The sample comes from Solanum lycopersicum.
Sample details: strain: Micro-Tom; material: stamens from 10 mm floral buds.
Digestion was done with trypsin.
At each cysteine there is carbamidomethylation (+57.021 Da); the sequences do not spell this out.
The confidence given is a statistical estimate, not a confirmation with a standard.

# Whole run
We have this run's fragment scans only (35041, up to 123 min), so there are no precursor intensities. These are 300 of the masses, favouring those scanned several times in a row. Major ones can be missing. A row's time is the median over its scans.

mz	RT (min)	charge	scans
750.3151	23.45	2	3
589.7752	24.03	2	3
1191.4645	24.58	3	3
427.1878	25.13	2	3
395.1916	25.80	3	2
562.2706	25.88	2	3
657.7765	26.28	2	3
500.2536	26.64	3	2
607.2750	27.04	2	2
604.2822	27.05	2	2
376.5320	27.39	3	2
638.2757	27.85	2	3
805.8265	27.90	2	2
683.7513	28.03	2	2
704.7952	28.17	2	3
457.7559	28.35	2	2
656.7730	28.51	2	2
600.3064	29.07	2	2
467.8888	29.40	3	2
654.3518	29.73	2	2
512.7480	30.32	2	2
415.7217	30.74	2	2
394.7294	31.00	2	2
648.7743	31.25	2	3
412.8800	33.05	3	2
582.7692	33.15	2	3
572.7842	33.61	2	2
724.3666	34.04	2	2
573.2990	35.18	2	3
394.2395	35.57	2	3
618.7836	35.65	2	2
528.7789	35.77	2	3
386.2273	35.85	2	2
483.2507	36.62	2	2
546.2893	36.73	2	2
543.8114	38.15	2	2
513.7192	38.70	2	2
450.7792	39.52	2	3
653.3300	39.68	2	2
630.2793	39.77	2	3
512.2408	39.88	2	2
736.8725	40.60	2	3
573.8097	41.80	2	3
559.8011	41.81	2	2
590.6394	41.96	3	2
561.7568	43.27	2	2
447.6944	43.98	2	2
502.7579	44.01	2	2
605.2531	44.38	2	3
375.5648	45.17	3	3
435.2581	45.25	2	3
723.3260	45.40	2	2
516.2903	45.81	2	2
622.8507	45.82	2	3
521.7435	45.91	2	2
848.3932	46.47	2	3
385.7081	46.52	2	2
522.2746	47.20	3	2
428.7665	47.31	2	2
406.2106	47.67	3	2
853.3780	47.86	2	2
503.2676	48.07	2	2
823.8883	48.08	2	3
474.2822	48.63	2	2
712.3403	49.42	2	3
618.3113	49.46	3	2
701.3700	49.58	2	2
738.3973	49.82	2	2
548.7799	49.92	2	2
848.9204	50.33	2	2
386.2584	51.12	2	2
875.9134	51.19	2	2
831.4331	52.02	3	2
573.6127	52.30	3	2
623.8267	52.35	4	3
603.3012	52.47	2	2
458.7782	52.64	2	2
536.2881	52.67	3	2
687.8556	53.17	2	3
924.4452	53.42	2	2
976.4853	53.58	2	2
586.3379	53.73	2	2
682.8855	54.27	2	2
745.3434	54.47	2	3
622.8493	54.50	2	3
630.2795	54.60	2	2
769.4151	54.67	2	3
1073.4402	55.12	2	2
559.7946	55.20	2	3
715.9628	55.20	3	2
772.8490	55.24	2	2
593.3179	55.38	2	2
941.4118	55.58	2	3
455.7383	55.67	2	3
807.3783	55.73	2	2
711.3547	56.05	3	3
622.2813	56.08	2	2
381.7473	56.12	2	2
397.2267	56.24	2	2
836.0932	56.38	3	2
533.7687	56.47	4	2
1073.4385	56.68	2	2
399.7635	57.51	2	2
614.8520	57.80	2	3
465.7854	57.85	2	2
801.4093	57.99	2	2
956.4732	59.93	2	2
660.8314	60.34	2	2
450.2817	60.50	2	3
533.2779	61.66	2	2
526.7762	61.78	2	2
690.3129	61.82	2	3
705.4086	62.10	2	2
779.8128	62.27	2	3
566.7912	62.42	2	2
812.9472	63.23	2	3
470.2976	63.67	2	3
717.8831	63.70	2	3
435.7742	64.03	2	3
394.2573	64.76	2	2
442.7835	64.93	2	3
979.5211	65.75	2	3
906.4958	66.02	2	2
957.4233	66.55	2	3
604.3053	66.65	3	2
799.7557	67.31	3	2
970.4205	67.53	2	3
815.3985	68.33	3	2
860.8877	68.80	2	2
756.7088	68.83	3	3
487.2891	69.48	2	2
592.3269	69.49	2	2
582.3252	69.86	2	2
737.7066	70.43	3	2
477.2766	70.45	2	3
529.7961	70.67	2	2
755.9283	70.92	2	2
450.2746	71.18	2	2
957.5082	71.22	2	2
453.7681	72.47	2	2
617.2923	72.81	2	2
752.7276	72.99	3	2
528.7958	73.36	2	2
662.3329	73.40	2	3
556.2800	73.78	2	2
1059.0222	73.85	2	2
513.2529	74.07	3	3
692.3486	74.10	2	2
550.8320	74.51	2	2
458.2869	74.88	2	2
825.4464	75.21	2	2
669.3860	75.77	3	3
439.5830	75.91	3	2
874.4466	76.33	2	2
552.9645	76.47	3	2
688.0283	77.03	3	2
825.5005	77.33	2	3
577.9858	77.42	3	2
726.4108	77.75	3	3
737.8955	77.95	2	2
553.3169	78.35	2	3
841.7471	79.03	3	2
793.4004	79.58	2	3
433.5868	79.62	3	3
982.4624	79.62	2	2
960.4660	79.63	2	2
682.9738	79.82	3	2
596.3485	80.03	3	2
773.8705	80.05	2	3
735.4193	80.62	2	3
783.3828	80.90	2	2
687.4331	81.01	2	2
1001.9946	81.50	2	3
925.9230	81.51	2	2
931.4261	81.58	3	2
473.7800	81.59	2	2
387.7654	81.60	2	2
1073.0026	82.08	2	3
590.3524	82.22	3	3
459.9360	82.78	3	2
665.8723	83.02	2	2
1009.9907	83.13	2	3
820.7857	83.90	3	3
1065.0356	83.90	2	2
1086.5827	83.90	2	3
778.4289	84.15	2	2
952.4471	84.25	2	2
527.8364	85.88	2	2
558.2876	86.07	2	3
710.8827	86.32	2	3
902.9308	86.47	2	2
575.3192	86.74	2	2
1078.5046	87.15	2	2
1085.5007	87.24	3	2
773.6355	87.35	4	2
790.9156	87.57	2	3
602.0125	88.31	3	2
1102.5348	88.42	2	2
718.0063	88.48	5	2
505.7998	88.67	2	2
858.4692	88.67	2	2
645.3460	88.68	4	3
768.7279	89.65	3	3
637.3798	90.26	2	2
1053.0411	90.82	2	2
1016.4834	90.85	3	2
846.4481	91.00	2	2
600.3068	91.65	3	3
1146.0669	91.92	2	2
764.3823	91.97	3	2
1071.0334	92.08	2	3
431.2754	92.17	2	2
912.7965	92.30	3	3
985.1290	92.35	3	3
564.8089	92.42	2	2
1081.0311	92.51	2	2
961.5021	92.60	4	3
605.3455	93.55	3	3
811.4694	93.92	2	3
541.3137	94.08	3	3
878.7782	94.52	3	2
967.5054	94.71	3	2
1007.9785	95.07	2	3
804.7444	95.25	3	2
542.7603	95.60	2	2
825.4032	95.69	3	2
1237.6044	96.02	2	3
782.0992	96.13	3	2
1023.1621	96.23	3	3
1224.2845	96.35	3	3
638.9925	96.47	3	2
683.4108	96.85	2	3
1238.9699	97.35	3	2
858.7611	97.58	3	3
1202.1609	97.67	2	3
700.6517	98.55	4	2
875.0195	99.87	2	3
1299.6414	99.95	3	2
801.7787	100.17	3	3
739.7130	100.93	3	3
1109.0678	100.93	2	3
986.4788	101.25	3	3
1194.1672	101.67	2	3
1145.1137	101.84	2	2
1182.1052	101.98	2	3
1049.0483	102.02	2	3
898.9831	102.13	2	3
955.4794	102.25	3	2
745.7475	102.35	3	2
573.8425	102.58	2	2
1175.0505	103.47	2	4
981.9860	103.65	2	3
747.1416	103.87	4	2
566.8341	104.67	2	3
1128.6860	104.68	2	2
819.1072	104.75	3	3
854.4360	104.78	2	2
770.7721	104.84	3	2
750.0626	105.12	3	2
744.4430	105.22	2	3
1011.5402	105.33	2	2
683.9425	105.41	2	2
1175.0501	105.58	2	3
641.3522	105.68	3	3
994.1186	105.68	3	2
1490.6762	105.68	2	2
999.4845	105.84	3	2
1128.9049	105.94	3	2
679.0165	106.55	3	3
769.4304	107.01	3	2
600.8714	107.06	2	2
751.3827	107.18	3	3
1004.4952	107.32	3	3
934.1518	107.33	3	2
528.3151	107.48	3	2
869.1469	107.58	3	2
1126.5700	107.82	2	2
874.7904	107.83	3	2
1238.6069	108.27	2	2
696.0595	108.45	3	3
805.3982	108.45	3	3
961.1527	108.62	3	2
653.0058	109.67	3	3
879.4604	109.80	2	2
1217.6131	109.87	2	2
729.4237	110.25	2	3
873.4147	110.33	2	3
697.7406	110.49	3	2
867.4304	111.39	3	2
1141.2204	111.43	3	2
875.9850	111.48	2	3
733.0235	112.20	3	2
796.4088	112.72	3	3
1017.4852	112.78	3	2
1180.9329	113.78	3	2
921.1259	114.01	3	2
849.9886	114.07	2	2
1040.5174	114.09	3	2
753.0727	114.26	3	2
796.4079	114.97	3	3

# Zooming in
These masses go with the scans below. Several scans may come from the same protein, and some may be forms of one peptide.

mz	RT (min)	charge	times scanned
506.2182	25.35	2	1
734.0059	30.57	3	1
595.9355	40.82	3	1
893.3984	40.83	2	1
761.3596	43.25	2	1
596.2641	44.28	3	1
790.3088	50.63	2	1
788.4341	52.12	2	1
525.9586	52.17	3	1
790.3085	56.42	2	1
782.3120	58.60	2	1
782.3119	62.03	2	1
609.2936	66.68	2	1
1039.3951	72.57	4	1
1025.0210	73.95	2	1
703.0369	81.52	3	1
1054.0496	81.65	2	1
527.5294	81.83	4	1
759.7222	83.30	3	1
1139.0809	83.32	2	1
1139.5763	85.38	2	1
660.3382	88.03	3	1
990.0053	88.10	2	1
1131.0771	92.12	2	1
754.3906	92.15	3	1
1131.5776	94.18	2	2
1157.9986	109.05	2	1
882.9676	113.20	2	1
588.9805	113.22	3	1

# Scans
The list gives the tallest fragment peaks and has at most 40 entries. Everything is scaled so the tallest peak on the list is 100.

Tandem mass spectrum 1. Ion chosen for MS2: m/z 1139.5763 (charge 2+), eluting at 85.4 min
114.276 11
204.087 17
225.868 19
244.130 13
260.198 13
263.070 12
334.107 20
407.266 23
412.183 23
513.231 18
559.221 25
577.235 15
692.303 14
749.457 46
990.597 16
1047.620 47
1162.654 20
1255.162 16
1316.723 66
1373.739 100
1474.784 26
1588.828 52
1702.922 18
First choice: SGVADM[Oxidation]INTGPGN[Deamidated]GGAITGALFLK
Confidence: 98%
Peak annotations: 244.130 b3+, 260.198 y2+, 263.070 DM[Oxidation] internal, 334.107 ADM[Oxidation] internal, 407.266 y3+, 412.183 b5-H2O+, 513.231 b6-CH4SO+, 559.221 b6-H2O+, 577.235 b6+, 749.457 y7+, 990.597 y10+, 1047.620 y11+, 1162.654 y12+, 1316.723 y14+, 1373.739 y15+, 1474.784 y16+, 1588.828 y17+

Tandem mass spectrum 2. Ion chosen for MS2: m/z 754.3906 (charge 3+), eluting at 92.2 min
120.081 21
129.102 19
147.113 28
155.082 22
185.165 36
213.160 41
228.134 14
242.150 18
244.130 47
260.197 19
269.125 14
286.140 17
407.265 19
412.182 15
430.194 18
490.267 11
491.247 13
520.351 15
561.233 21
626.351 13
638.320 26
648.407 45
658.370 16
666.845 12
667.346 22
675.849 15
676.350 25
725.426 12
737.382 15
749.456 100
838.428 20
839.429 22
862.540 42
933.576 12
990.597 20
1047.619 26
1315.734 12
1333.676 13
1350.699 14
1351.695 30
Compared with scan 1, this peptide measures about 16.99 Da lighter. Shared peaks include scan 1's b3+, y2+, y3+, y7+, y10+ and y11+.
First choice: SGVADMINTGPGNGGAITGALFLK
Confidence: 99%
Peak annotations: 120.081 immonium F, 129.102 y1-H2O+, 147.113 y1+, 155.082 GP internal, 228.134 IN internal, 242.150 GAI internal, 244.130 b3+, 260.197 y2+, 269.125 PGN internal, 286.140 VAD internal, 407.265 y3+, 412.182 b5-H2O+, 430.194 b5+, 520.351 y4+, 561.233 b6+, 648.407 y6+, 658.370 y14++, 749.456 y7+, 862.540 y8+, 933.576 y9+, 990.597 y10+, 1047.619 y11+, 1315.734 y14+

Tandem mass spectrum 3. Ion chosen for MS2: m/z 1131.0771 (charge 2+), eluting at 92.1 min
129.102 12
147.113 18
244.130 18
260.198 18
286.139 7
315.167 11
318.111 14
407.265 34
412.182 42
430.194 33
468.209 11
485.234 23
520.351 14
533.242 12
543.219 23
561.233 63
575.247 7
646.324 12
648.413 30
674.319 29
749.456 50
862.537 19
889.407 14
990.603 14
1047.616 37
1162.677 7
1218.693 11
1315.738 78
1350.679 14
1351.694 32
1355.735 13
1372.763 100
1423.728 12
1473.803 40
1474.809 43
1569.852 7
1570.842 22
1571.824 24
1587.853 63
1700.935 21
The same neutral mass as scan 2, in a different charge state and at about the same time. The peaks in common include that scan's y3+, y4+, y6+, y7+, y8+, y10+, y11+ and y14+.
First choice: SGVADMINTGPGNGGAITGALFLK
Confidence: 90%
Peak annotations: 129.102 y1-H2O+, 147.113 y1+, 244.130 b3+, 260.198 y2+, 286.139 VAD internal, 315.167 b4+, 318.111 ADM internal, 407.265 y3+, 412.182 b5-H2O+, 430.194 b5+, 520.351 y4+, 533.242 a6+, 543.219 b6-H2O+, 561.233 b6+, 646.324 a7+, 648.413 y6+, 674.319 b7+, 749.456 y7+, 862.537 y8+, 889.407 b9+, 990.603 y10+, 1047.616 y11+, 1218.693 y13+, 1315.738 y14+, 1355.735 y15-NH3+, 1372.763 y15+, 1473.803 y16+, 1474.809 y16+ 13C, 1569.852 y17-H2O+, 1570.842 y17-NH3+, 1587.853 y17+, 1700.935 y18+

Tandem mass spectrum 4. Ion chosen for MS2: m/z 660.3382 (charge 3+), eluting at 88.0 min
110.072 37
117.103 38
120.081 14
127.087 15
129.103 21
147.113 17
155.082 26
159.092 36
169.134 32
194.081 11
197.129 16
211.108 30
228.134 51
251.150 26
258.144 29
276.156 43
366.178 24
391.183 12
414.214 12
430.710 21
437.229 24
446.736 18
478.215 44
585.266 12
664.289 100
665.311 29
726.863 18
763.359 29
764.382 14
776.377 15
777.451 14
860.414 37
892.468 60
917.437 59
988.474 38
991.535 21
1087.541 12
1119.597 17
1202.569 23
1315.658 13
First choice: VQWLHLDVAGPVWSDEK
Confidence: 99%
Peak annotations: 110.072 immonium H, 127.087 GP-CO internal, 129.103 y1-H2O+, 147.113 y1+, 155.082 GP internal, 159.092 immonium W, 169.134 PV-CO internal, 197.129 PV internal, 211.108 b2-NH3+, 228.134 b2+, 251.150 LH internal, 258.144 y2-H2O+, 276.156 y2+, 366.178 HLD internal, 391.183 y3+, 414.214 b3+, 430.710 y7++, 437.229 WLH internal, 446.736 b7++, 478.215 y4+, 585.266 PVWSD internal, 664.289 y5+, 726.863 y13++, 763.359 y6+, 860.414 y7+, 892.468 b7+, 917.437 y8+, 988.474 y9+, 991.535 b8+, 1087.541 y10+, 1119.597 b10+, 1202.569 y11+, 1315.658 y12+

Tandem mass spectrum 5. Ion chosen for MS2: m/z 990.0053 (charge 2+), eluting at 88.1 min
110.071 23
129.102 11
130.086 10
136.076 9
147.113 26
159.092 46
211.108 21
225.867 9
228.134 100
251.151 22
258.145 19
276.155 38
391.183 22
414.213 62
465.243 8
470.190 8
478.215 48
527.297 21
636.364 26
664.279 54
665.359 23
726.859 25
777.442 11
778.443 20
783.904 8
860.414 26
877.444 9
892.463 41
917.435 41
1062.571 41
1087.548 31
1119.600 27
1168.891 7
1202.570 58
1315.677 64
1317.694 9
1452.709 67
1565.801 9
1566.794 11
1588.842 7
The same neutral mass as scan 4, in a different charge state and at about the same time. The peaks in common include that scan's y2+, y3+, y4+, y7+, y8+, y10+, y11+ and y13++.
First choice: VQWLHLDVAGPVWSDEK
Confidence: 99%
Peak annotations: 110.071 immonium H, 129.102 y1-H2O+, 130.086 y1-NH3+, 147.113 y1+, 159.092 immonium W, 211.108 b2-NH3+, 228.134 b2+, 251.151 LH internal, 258.145 y2-H2O+, 276.155 y2+, 391.183 y3+, 414.213 b3+, 465.243 HLDV internal, 478.215 y4+, 527.297 b4+, 726.859 y13++, 777.442 b6+, 860.414 y7+, 892.463 b7+, 917.435 y8+, 1062.571 b9+, 1087.548 y10+, 1119.600 b10+, 1202.570 y11+, 1452.709 y13+, 1565.801 y14+, 1566.794 y14+ 13C, 1588.842 b14+

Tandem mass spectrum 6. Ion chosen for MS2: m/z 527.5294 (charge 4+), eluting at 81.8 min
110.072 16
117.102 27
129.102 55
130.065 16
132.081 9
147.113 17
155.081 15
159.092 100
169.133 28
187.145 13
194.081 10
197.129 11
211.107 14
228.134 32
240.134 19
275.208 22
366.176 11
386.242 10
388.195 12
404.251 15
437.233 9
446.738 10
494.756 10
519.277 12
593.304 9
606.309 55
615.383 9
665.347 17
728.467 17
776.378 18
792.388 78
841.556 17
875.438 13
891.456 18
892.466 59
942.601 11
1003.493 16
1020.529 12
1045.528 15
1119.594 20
Against scan 5, this peptide measures about 128.09 Da heavier. The peaks in common include that scan's b2+, b7+, b10+ and y1+. Moved by the same mass: scan 5's y2+ to 404.251 (y3+ here), y3+ to 519.277 (y4+ here), y4+ to 606.309 (y5+ here), y8+ to 1045.528 (y9+ here).
First choice: VQWLHLDVAGPVWSDEKK
Confidence: 99%
Peak annotations: 110.072 immonium H, 129.102 y1-H2O+, 147.113 y1+, 155.081 GP internal, 159.092 immonium W, 169.133 PV-CO internal, 197.129 PV internal, 211.107 b2-NH3+, 228.134 b2+, 275.208 y2+, 366.176 HLD internal, 386.242 y3-H2O+, 404.251 y3+, 437.233 WLH internal, 446.738 b7++, 494.756 y8++, 519.277 y4+, 606.309 y5+, 792.388 y6+, 875.438 b7-NH3+, 891.456 y7+, 892.466 b7+, 1045.528 y9+, 1119.594 b10+

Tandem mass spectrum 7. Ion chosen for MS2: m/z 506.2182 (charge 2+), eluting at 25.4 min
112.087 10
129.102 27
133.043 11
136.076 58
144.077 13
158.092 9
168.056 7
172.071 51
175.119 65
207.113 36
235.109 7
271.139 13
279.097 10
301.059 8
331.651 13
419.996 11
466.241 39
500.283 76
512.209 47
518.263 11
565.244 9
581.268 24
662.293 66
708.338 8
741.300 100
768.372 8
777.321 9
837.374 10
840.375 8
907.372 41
First choice: NGVCDQYR
Confidence: 99%
Peak annotations: 112.087 immonium R-NH3, 133.043 immonium C(cam), 136.076 immonium Y, 144.077 a2+, 158.092 y1-NH3+, 172.071 b2+, 175.119 y1+, 271.139 b3+, 466.241 y3+, 581.268 y4+, 741.300 y5+, 840.375 y6+

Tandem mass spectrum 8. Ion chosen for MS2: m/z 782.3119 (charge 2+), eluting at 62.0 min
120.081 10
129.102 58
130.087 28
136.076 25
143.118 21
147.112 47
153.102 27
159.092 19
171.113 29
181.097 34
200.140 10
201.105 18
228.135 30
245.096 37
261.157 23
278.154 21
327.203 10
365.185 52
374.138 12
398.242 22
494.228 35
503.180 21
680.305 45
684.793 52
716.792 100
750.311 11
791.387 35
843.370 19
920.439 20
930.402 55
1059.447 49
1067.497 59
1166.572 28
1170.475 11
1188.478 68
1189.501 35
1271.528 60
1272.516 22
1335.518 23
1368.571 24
First choice: MPM[Oxidation]EESYWESMK
Confidence: 90%
Alternatives: M[Oxidation]PMEESYWESMK, probability 10%
These differ only in where the modification sits.
Peak annotations (first sequence): 129.102 y1-H2O+, 130.087 y1-NH3+, 136.076 immonium Y, 147.112 y1+, 159.092 immonium W, 201.105 a2+, 245.096 PM[Oxidation] internal, 278.154 y2+, 365.185 y3+, 374.138 PM[Oxidation]E internal, 494.228 y4+, 503.180 PM[Oxidation]EE internal, 680.305 y5+, 684.793 y11-CH4SO++, 716.792 y11++, 750.311 precursor-CH4SO++, 843.370 y6+, 930.402 y7+, 1059.447 y8+, 1170.475 y9-H2O+, 1188.478 y9+, 1271.528 y10-CH4SO+, 1335.518 y10+, 1368.571 y11-CH4SO+

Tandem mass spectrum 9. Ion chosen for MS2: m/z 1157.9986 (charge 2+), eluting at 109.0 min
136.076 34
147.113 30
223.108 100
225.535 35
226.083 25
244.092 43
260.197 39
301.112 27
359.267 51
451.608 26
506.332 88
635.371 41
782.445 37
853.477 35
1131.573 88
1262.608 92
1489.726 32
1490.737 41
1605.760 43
First choice: SYNEGCDGGLMDYAFEFVIK
Confidence: 99%
Peak annotations: 136.076 immonium Y, 147.113 y1+, 223.108 a2+, 226.083 NE-H2O internal, 244.092 NE internal, 260.197 y2+, 301.112 NEG internal, 359.267 y3+, 506.332 y4+, 635.371 y5+, 782.445 y6+, 853.477 y7+, 1131.573 y9+, 1262.608 y10+, 1489.726 y13+, 1490.737 y13+ 13C

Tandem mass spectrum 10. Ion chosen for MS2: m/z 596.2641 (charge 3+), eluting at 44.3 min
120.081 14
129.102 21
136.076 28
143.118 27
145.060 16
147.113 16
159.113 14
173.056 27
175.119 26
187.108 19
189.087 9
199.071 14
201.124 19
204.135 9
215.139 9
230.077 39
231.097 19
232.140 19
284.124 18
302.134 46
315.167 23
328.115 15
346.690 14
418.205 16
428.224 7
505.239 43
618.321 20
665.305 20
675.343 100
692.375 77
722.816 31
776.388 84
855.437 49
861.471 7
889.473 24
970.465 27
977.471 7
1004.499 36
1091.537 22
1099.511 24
First choice: N[Deamidated]GGIDTEEDYPYKER
Confidence: 90%
Peak annotations: 136.076 immonium Y, 145.060 a2+, 173.056 b2+, 175.119 y1+, 230.077 b3+, 231.097 TE internal, 346.690 y5++, 428.224 y6++, 665.305 y10++, 675.343 y5-NH3+, 692.375 y5+, 722.816 y11++, 855.437 y6+, 970.465 y7+, 1099.511 y8+

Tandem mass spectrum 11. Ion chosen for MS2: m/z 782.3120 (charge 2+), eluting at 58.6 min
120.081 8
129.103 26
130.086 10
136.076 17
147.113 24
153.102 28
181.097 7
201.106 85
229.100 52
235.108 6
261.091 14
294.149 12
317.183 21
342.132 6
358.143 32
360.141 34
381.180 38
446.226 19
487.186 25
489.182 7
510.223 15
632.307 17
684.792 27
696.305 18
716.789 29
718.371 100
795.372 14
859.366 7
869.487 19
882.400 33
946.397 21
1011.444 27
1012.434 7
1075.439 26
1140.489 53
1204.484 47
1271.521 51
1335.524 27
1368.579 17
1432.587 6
The same precursor as scan 8, but 3 min earlier. A modification may sit on another residue here, which would move the fragments between the two sites. Recurring here: that scan's y1+, y10+ and y11++.
First choice: MPMEESYWESM[Oxidation]K
Confidence: 99%
Peak annotations: 129.103 y1-H2O+, 130.086 y1-NH3+, 136.076 immonium Y, 147.113 y1+, 201.106 a2+, 229.100 b2+, 261.091 ME internal, 294.149 y2+, 317.183 y3-CH4SO+, 342.132 b3-H2O+, 358.143 PME internal, 360.141 b3+, 381.180 y3+, 446.226 y4-CH4SO+, 487.186 PMEE internal, 489.182 b4+, 510.223 y4+, 632.307 y5-CH4SO+, 684.792 y11-CH4SO++, 696.305 y5+, 716.789 y11++, 795.372 y6-CH4SO+, 859.366 y6+, 882.400 y7-CH4SO+, 946.397 y7+, 1011.444 y8-CH4SO+, 1075.439 y8+, 1140.489 y9-CH4SO+, 1204.484 y9+, 1271.521 y10-CH4SO+, 1335.524 y10+, 1368.579 y11-CH4SO+, 1432.587 y11+

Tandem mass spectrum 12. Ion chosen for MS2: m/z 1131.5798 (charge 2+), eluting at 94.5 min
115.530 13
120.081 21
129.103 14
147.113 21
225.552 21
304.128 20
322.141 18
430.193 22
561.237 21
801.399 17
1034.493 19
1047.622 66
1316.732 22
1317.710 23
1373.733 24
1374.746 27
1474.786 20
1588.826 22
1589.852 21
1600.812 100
Relative to scan 2, this peptide measures about 1.00 Da heavier. Shared peaks include scan 2's b5+, b6+, y1+ and y11+. Moved by the same mass: scan 2's y14+ to 1316.732.
First choice: SGVADMINTGPGN[Deamidated]GGAITGALFLK
Confidence: 90%
Peak annotations: 120.081 immonium F, 129.103 y1-H2O+, 147.113 y1+, 430.193 b5+, 561.237 b6+, 1047.622 y11+, 1316.732 y14+, 1373.733 y15+, 1374.746 y15+ 13C, 1474.786 y16+, 1588.826 y17+

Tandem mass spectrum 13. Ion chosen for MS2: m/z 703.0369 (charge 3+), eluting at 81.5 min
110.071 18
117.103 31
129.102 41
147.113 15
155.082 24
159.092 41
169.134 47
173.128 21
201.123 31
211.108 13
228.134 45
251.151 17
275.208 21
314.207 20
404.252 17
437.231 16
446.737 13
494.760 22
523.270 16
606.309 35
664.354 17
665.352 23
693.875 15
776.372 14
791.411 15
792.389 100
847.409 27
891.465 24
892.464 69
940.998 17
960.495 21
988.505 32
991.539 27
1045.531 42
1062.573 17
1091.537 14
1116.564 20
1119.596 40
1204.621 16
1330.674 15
Same neutral mass as scan 6, at another charge and at about the same time. Shared peaks include that scan's y1+, y2+, y3+, y5+, y6+, y7+, y8++ and y9+.
First choice: VQWLHLDVAGPVWSDEKK
Confidence: 99%
Peak annotations: 110.071 immonium H, 129.102 y1-H2O+, 147.113 y1+, 155.082 GP internal, 159.092 immonium W, 211.108 b2-NH3+, 228.134 b2+, 251.151 LH internal, 275.208 y2+, 404.252 y3+, 437.231 y7-H2O++, 446.737 b7++, 494.760 y8++, 523.270 y9++, 606.309 y5+, 664.354 b5+, 792.389 y6+, 891.465 y7+, 892.464 b7+, 988.505 y8+, 991.539 b8+, 1045.531 y9+, 1062.573 b9+, 1116.564 y10+, 1119.596 b10+, 1330.674 y12+

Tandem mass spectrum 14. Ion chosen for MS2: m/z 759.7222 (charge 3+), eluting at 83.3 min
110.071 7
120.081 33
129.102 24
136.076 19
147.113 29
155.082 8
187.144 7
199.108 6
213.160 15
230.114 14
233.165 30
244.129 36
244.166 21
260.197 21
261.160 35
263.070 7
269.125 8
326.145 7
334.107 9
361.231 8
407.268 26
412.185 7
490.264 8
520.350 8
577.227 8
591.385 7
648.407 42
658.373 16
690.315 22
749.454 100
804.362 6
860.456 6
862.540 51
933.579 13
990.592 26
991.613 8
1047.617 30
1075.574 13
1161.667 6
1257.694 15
Compared with scan 1, this peptide measures about 0.99 Da lighter. The peaks in common include that scan's b3+, b6+, y2+, y3+, y7+, y10+ and y11+. Shifted by that mass: scan 1's y12+ to 1161.667.
First choice: SGVADM[Oxidation]INTGPGNGGAITGALFLK
Confidence: 99%
Peak annotations: 120.081 immonium F, 129.102 y1-H2O+, 147.113 y1+, 155.082 GP internal, 230.114 TGA internal, 233.165 LF-CO internal, 244.129 b3+, 260.197 y2+, 261.160 LF internal, 263.070 DM[Oxidation] internal, 269.125 PGN internal, 326.145 GPGN internal, 334.107 ADM[Oxidation] internal, 407.268 y3+, 412.185 b5-H2O+, 520.350 y4+, 577.227 b6+, 591.385 y5+, 648.407 y6+, 658.373 y14++, 690.315 b7+, 749.454 y7+, 804.362 b8+, 862.540 y8+, 933.579 y9+, 990.592 y10+, 1047.617 y11+, 1161.667 y12+

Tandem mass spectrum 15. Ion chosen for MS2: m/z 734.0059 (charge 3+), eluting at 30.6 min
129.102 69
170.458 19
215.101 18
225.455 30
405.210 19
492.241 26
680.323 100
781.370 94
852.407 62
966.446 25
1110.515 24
First choice: VDLKQETEM[Oxidation]SGNATSTSGNSK
Confidence: 90%
Peak annotations: 129.102 y1-H2O+, 215.101 b2+, 405.210 y4+, 492.241 y5+, 680.323 y7+, 781.370 y8+, 852.407 y9+, 966.446 y10+, 1110.515 y12+

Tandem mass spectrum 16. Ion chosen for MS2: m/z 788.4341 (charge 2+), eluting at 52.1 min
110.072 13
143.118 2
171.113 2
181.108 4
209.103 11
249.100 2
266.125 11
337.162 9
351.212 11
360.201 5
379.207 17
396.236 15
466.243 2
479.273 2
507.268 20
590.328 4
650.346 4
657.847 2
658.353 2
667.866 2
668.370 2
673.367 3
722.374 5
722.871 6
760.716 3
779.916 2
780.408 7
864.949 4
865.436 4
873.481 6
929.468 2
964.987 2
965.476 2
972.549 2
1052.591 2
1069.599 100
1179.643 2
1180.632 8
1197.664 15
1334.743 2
First choice: AVAHQPVSIALEAGGR
Confidence: 99%
Peak annotations: 110.072 immonium H, 143.118 a2+, 171.113 b2+, 181.108 AH-CO internal, 209.103 AH internal, 266.125 HQ internal, 337.162 AHQ internal, 351.212 a4+, 360.201 y4+, 379.207 b4+, 479.273 a5+, 507.268 b5+, 590.328 y12-H2O++, 667.866 y13++, 668.370 y13++ 13C, 673.367 y7+, 779.916 precursor-NH3++, 873.481 y9+, 972.549 y10+, 1052.591 y11-NH3+, 1069.599 y11+, 1179.643 y12-H2O+, 1180.632 y12-NH3+, 1197.664 y12+, 1334.743 y13+

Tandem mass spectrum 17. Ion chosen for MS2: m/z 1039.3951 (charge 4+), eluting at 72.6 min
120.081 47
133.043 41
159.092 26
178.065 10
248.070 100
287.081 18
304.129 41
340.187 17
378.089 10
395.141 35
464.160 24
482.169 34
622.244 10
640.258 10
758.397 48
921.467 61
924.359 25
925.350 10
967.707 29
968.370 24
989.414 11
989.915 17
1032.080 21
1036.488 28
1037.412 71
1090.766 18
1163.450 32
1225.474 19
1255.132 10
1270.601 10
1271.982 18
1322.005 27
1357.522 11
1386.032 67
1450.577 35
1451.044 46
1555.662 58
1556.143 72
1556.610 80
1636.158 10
First choice: SCFSWGCCPLEGATCCEDHYSCCPHDYPICNVR
Confidence: 90%
Peak annotations: 120.081 immonium F, 133.043 immonium C(cam), 159.092 immonium W, 248.070 b2+, 340.187 PLE internal, 378.089 GCC internal, 395.141 b3+, 464.160 b4-H2O+, 482.169 b4+, 758.397 y6+, 921.467 y7+, 924.359 y22+++, 989.414 y15++, 989.915 y15++ 13C, 1036.488 y8+, 1037.412 y25+++, 1090.766 y26+++, 1270.601 y10+, 1322.005 y20++, 1357.522 y21++, 1386.032 y22++

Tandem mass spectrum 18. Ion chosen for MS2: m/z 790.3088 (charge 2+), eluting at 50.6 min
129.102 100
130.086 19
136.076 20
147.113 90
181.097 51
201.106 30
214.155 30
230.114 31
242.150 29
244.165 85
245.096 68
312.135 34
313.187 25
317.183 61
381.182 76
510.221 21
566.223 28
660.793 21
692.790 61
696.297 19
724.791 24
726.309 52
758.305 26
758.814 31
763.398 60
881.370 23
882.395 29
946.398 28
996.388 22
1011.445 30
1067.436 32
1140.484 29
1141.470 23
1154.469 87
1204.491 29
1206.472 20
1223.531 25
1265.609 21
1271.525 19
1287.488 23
Against scan 11, this peptide measures about 15.99 Da heavier. The peaks in common include scan 11's y1+, y3+, y4+, y5+, y7+ and y9+. Shifted by that mass: scan 11's b2+ to 245.096.
First choice: M[Oxidation]PMEESYWESM[Oxidation]K
Confidence: 70%
Alternatives: MPM[Oxidation]EESYWESM[Oxidation]K, probability 25%
These differ only in where the modification sits.
Peak annotations (first sequence): 129.102 y1-H2O+, 130.086 y1-NH3+, 136.076 immonium Y, 147.113 y1+, 181.097 b2-CH4SO+, 245.096 b2+, 312.135 b3-CH4SO+, 317.183 y3-CH4SO+, 381.182 y3+, 510.221 y4+, 566.223 ESYW internal, 696.297 y5+, 758.305 precursor-CH4SO++, 758.814 precursor-CH4SO++ 13C, 882.395 y7-CH4SO+, 946.398 y7+, 1011.445 y8-CH4SO+, 1140.484 y9-CH4SO+, 1204.491 y9+, 1271.525 y10-CH4SO+

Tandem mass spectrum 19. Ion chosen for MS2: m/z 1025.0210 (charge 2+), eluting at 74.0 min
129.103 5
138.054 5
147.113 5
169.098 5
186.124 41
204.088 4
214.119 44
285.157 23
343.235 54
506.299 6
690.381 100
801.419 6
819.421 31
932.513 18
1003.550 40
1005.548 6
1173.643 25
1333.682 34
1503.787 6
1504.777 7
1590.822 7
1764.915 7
First choice: NVASSSGLCGLAIEPSYPVK
Confidence: 99%
Peak annotations: 129.103 y1-H2O+, 147.113 y1+, 186.124 a2+, 214.119 b2+, 285.157 b3+, 343.235 y3+, 506.299 y4+, 690.381 y6+, 801.419 y7-H2O+, 819.421 y7+, 932.513 y8+, 1003.550 y9+, 1173.643 y11+, 1333.682 y12+, 1503.787 y14+, 1590.822 y15+

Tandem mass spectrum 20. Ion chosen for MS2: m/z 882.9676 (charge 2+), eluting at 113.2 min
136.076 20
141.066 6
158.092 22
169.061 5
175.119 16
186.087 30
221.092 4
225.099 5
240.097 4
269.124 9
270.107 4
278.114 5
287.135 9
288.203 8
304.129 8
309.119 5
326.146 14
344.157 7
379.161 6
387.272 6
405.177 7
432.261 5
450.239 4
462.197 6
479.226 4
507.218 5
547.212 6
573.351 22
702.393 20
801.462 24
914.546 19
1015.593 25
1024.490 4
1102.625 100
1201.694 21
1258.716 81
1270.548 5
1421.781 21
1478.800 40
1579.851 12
First choice: NATGYGVSTLVEWVLR
Confidence: 99%
Peak annotations: 136.076 immonium Y, 158.092 a2+, 169.061 b2-NH3+, 175.119 y1+, 186.087 b2+, 221.092 GY internal, 269.124 b3-H2O+, 270.107 b3-NH3+, 278.114 GYG internal, 287.135 b3+, 288.203 y2+, 326.146 b4-H2O+, 344.157 b4+, 379.161 TGYG internal, 387.272 y3+, 479.226 a5+, 507.218 b5+, 547.212 b6-NH3+, 573.351 y4+, 702.393 y5+, 801.462 y6+, 914.546 y7+, 1015.593 y8+, 1102.625 y9+, 1201.694 y10+, 1258.716 y11+, 1421.781 y12+, 1478.800 y13+, 1579.851 y14+

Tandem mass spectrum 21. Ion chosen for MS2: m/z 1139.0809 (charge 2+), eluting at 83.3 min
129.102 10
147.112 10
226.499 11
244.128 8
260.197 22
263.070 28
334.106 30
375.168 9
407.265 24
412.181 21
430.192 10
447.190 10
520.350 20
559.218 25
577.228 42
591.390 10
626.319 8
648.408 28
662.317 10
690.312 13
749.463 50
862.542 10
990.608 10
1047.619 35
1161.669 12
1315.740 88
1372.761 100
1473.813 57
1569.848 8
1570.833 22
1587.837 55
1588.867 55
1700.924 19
Same neutral mass as scan 14, in a different charge state and at about the same time. Recurring here: that scan's y4+, y5+, y6+, y7+, y8+, y10+, y11+ and y12+.
First choice: SGVADM[Oxidation]INTGPGNGGAITGALFLK
Confidence: 99%
Peak annotations: 129.102 y1-H2O+, 147.112 y1+, 244.128 b3+, 260.197 y2+, 263.070 DM[Oxidation] internal, 334.106 ADM[Oxidation] internal, 375.168 M[Oxidation]IN internal, 407.265 y3+, 412.181 b5-H2O+, 430.192 b5+, 447.190 ADM[Oxidation]I internal, 520.350 y4+, 559.218 b6-H2O+, 577.228 b6+, 591.390 y5+, 626.319 b7-CH4SO+, 648.408 y6+, 662.317 a7+, 690.312 b7+, 749.463 y7+, 862.542 y8+, 990.608 y10+, 1047.619 y11+, 1161.669 y12+, 1315.740 y14+, 1372.761 y15+, 1473.813 y16+, 1569.848 y17-H2O+, 1570.833 y17-NH3+, 1587.837 y17+, 1700.924 y18+

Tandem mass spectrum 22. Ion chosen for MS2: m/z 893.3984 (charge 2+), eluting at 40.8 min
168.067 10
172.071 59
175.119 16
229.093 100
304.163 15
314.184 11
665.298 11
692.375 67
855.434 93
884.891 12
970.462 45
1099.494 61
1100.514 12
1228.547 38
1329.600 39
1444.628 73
Against scan 10, the neutral mass is about 0.99 Da lighter. Recurring here: that scan's y1+, y5+, y6+, y7+, y8+ and y10++. Moved by the same mass: that scan's b2+ to 172.071, b3+ to 229.093.
First choice: NGGIDTEEDYPYKER
Confidence: 99%
Peak annotations: 172.071 b2+, 175.119 y1+, 229.093 b3+, 304.163 y2+, 665.298 y10++, 692.375 y5+, 855.434 y6+, 884.891 precursor-NH3++, 970.462 y7+, 1099.494 y8+, 1228.547 y9+, 1329.600 y10+, 1444.628 y11+

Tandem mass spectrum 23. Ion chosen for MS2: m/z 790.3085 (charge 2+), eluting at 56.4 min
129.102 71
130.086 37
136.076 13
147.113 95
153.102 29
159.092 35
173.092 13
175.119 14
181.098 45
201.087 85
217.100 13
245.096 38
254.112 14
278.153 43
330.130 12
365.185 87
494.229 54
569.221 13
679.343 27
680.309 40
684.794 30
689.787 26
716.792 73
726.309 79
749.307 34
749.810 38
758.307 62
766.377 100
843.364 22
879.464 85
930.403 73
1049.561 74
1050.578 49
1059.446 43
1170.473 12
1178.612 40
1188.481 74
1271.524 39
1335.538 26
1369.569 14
Compared with scan 11, this peptide measures about 15.99 Da heavier. Recurring here: scan 11's y1+, y10+ and y11++. Shifted by that mass: scan 11's b2+ to 245.096.
First choice: M[Oxidation]PM[Oxidation]EESYWESMK
Confidence: 99%
Peak annotations: 129.102 y1-H2O+, 130.086 y1-NH3+, 136.076 immonium Y, 147.113 y1+, 159.092 immonium W, 181.098 b2-CH4SO+, 217.100 a2+, 245.096 b2+, 278.153 y2+, 365.185 y3+, 494.229 y4+, 680.309 y5+, 684.794 y11-CH4SO++, 716.792 y11++, 758.307 precursor-CH4SO++, 843.364 y6+, 930.403 y7+, 1059.446 y8+, 1170.473 y9-H2O+, 1188.481 y9+, 1271.524 y10-CH4SO+, 1335.538 y10+

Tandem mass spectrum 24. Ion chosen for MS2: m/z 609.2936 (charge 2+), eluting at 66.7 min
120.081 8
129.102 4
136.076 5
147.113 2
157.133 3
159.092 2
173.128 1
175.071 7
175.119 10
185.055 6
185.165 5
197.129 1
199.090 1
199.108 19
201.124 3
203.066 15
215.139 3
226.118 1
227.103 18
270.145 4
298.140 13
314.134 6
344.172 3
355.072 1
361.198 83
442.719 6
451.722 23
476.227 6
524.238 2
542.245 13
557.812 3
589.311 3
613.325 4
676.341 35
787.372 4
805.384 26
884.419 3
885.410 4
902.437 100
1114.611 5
First choice: DSLPESIDWR
Confidence: 99%
Peak annotations: 159.092 immonium W, 173.128 SL-CO internal, 175.071 a2+, 175.119 y1+, 185.055 b2-H2O+, 199.108 PE-CO internal, 201.124 SL internal, 203.066 b2+, 227.103 PE internal, 298.140 b3-H2O+, 314.134 PES internal, 344.172 y2-NH3+, 361.198 y2+, 442.719 y7-H2O++, 451.722 y7++, 476.227 y3+, 524.238 b5-H2O+, 542.245 b5+, 589.311 y4+, 676.341 y5+, 787.372 y6-H2O+, 805.384 y6+, 884.419 y7-H2O+, 885.410 y7-NH3+, 902.437 y7+

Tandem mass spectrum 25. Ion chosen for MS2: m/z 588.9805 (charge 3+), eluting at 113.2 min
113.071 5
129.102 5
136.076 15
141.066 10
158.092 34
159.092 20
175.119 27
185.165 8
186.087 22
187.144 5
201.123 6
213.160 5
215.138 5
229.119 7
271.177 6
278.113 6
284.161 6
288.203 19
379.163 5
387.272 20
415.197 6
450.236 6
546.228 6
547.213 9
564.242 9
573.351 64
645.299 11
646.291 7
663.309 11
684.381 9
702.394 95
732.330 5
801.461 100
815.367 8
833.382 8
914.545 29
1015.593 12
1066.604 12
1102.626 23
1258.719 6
Same neutral mass as scan 20, at another charge and at about the same time. Shared peaks include that scan's y3+, y4+, y5+, y6+, y7+, y8+, y9+ and y11+.
First choice: NATGYGVSTLVEWVLR
Confidence: 99%
Peak annotations: 136.076 immonium Y, 158.092 a2+, 159.092 immonium W, 175.119 y1+, 185.165 LV-CO internal, 186.087 b2+, 187.144 TL-CO internal, 201.123 VE-CO internal, 213.160 LV internal, 215.138 TL internal, 229.119 VE internal, 271.177 y2-NH3+, 278.113 GYG internal, 288.203 y2+, 379.163 TGYG internal, 387.272 y3+, 415.197 VEW internal, 546.228 b6-H2O+, 547.213 b6-NH3+, 564.242 b6+, 573.351 y4+, 645.299 b7-H2O+, 663.309 b7+, 684.381 y5-H2O+, 702.394 y5+, 732.330 b8-H2O+, 801.461 y6+, 833.382 b9-H2O+, 914.545 y7+, 1015.593 y8+, 1102.626 y9+, 1258.719 y11+

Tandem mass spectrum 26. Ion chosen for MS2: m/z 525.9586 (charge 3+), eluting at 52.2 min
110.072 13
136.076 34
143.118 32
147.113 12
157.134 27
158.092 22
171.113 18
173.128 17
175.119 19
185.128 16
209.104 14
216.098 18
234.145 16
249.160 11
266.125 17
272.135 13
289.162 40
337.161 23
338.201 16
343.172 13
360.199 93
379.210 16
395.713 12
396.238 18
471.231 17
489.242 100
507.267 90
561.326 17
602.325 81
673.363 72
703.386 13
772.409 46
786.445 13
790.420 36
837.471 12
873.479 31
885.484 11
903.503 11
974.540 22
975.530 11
Same neutral mass as scan 16, at another charge and at about the same time. Recurring here: that scan's b2+, b4+, b5+, y4+, y7+ and y9+.
First choice: AVAHQPVSIALEAGGR
Confidence: 99%
Peak annotations: 110.072 immonium H, 143.118 a2+, 157.134 IA-CO internal, 158.092 y1-NH3+, 171.113 b2+, 175.119 y1+, 185.128 IA internal, 209.104 AH internal, 266.125 HQ internal, 272.135 y3-NH3+, 289.162 y3+, 337.161 AHQ internal, 343.172 y4-NH3+, 360.199 y4+, 379.210 b4+, 395.713 b8++, 471.231 y5-H2O+, 489.242 y5+, 507.267 b5+, 602.325 y6+, 673.363 y7+, 703.386 b7+, 772.409 b8-H2O+, 786.445 y8+, 790.420 b8+, 873.479 y9+, 903.503 b9+, 974.540 b10+

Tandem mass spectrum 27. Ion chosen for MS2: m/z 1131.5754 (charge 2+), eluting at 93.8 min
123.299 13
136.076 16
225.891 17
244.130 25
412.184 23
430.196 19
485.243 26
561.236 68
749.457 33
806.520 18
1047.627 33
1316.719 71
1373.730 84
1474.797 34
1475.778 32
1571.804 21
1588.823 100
Same precursor as scan 12. Recurring here: that scan's b5+, b6+, y11+, y14+, y15+, y16+ and y17+.
First choice: SGVADMINTGPGN[Deamidated]GGAITGALFLK
Confidence: 85%
Peak annotations: 244.130 b3+, 412.184 b5-H2O+, 430.196 b5+, 561.236 b6+, 749.457 y7+, 1047.627 y11+, 1316.719 y14+, 1373.730 y15+, 1474.797 y16+, 1571.804 y17-NH3+, 1588.823 y17+

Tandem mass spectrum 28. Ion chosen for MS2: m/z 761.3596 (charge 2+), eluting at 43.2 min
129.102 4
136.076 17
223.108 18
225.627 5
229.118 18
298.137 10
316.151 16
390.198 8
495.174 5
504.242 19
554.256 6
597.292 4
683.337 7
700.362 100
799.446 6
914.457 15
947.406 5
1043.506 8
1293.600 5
First choice: IDSYEDVPVNNEK
Confidence: 99%
Peak annotations: 129.102 y1-H2O+, 136.076 immonium Y, 229.118 b2+, 298.137 b3-H2O+, 316.151 b3+, 390.198 y3+, 495.174 DSYE internal, 504.242 y4+, 554.256 PVNNE internal, 683.337 y6-NH3+, 700.362 y6+, 914.457 y8+, 1043.506 y9+, 1293.600 y11+

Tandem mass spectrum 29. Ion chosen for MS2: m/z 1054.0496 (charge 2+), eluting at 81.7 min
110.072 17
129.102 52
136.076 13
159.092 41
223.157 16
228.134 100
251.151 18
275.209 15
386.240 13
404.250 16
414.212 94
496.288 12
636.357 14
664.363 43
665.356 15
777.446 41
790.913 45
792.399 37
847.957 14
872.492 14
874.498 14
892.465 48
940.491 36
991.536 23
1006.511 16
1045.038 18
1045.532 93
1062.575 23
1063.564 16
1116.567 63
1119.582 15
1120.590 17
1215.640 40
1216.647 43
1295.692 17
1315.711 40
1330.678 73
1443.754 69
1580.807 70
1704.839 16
Same neutral mass as scan 6, in a different charge state and at about the same time. Shared peaks include scan 6's b2+, b7+, b10+, y2+, y3+, y6+ and y9+.
First choice: VQWLHLDVAGPVWSDEKK
Confidence: 99%
Peak annotations: 110.072 immonium H, 129.102 y1-H2O+, 159.092 immonium W, 223.157 LH-CO internal, 228.134 b2+, 251.151 LH internal, 275.209 y2+, 386.240 y3-H2O+, 404.250 y3+, 414.212 b3+, 636.357 a5+, 664.363 b5+, 777.446 b6+, 790.913 y14++, 792.399 y6+, 892.465 b7+, 940.491 y16++, 991.536 b8+, 1045.038 precursor-H2O++, 1045.532 y9+, 1062.575 b9+, 1116.567 y10+, 1119.582 b10+, 1120.590 b10+ 13C, 1215.640 y11+, 1216.647 b11+, 1315.711 b12+, 1330.678 y12+, 1443.754 y13+, 1580.807 y14+

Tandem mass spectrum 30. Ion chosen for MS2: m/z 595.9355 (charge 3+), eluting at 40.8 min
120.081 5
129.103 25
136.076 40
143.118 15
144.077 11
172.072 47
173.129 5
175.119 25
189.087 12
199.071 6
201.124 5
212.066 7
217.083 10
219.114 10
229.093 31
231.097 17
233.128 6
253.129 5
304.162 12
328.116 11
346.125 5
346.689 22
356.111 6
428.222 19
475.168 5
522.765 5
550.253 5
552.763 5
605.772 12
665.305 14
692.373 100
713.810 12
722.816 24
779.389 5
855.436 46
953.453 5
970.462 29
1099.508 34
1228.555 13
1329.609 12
Same neutral mass as scan 22, at another charge and at about the same time. Recurring here: that scan's y2+, y5+, y6+, y7+, y8+, y9+, y10+ and y10++.
First choice: NGGIDTEEDYPYKER
Confidence: 99%
Peak annotations: 136.076 immonium Y, 144.077 a2+, 172.072 b2+, 175.119 y1+, 189.087 DT-CO internal, 199.071 DT-H2O internal, 212.066 b3-NH3+, 217.083 DT internal, 229.093 b3+, 231.097 TE internal, 304.162 y2+, 328.116 DTE-H2O internal, 346.125 DTE internal, 346.689 y5++, 428.222 y6++, 475.168 DTEE internal, 550.253 y8++, 605.772 y9-H2O++, 665.305 y10++, 692.373 y5+, 713.810 y11-H2O++, 722.816 y11++, 855.436 y6+, 970.462 y7+, 1099.508 y8+, 1228.555 y9+, 1329.609 y10+

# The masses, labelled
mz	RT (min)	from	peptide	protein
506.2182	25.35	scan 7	NGVCDQYR	Low-temperature-induced cysteine proteinase (P20721)
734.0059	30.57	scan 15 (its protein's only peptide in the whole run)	VDLKQETEM[Oxidation]SGNATSTSGNSK	Uncharacterized protein (A0A3Q7J9P2) (rests on one peptide)
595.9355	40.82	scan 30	NGGIDTEEDYPYKER	Low-temperature-induced cysteine proteinase (P20721)
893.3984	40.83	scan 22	NGGIDTEEDYPYKER	Low-temperature-induced cysteine proteinase (P20721)
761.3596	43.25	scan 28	IDSYEDVPVNNEK	Low-temperature-induced cysteine proteinase (P20721)
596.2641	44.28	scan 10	N[Deamidated]GGIDTEEDYPYKER	Low-temperature-induced cysteine proteinase (P20721)
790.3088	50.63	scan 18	M[Oxidation]PMEESYWESM[Oxidation]K (site uncertain)	LAPA1 (or a close relative)
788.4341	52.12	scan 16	AVAHQPVSIALEAGGR	Low-temperature-induced cysteine proteinase (P20721)
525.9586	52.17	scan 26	AVAHQPVSIALEAGGR	Low-temperature-induced cysteine proteinase (P20721)
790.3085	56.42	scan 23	M[Oxidation]PM[Oxidation]EESYWESMK	LAPA1 (or a close relative)
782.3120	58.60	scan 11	MPMEESYWESM[Oxidation]K	LAPA1 (or a close relative)
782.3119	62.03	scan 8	MPM[Oxidation]EESYWESMK (site uncertain)	LAPA1 (or a close relative)
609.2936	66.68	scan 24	DSLPESIDWR	Low-temperature-induced cysteine proteinase (P20721)
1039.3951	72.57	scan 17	SCFSWGCCPLEGATCCEDHYSCCPHDYPICNVR	Low-temperature-induced cysteine proteinase (P20721)
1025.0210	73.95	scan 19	NVASSSGLCGLAIEPSYPVK	a variant or close relative of Low-temperature-induced cysteine proteinase (P20721)
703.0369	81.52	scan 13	VQWLHLDVAGPVWSDEKK	LAPA1 (or a close relative)
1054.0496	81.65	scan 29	VQWLHLDVAGPVWSDEKK	LAPA1 (or a close relative)
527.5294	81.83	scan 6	VQWLHLDVAGPVWSDEKK	LAPA1 (or a close relative)
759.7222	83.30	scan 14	SGVADM[Oxidation]INTGPGNGGAITGALFLK	LAPA1
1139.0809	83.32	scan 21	SGVADM[Oxidation]INTGPGNGGAITGALFLK	LAPA1
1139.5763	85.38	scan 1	SGVADM[Oxidation]INTGPGN[Deamidated]GGAITGALFLK	LAPA1
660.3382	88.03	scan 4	VQWLHLDVAGPVWSDEK	LAPA1 (or a close relative)
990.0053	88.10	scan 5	VQWLHLDVAGPVWSDEK	LAPA1 (or a close relative)
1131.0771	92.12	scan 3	SGVADMINTGPGNGGAITGALFLK	LAPA1
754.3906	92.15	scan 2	SGVADMINTGPGNGGAITGALFLK	LAPA1
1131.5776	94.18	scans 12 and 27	SGVADMINTGPGN[Deamidated]GGAITGALFLK	LAPA1
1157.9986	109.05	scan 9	SYNEGCDGGLMDYAFEFVIK	Low-temperature-induced cysteine proteinase (P20721)
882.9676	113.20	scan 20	NATGYGVSTLVEWVLR	LAPA1 (or a close relative)
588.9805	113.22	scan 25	NATGYGVSTLVEWVLR	LAPA1 (or a close relative)

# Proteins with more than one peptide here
- Scans 1, 2, 3, 4, 5, 6, 8, 11, 12, 13, 14, 18, 20, 21, 23, 25, 27 and 29: 5 peptides of Leucine aminopeptidase A1, chloroplastic (LAPA1, Q10712). These scans cover residues 495-530 and 537-570 of its 571 residues. 4 of the peptides could also come from a close relative.
- Scans 7, 9, 10, 16, 17, 19, 22, 24, 26, 28 and 30: 8 peptides of Low-temperature-induced cysteine proteinase (P20721) or of its close relatives.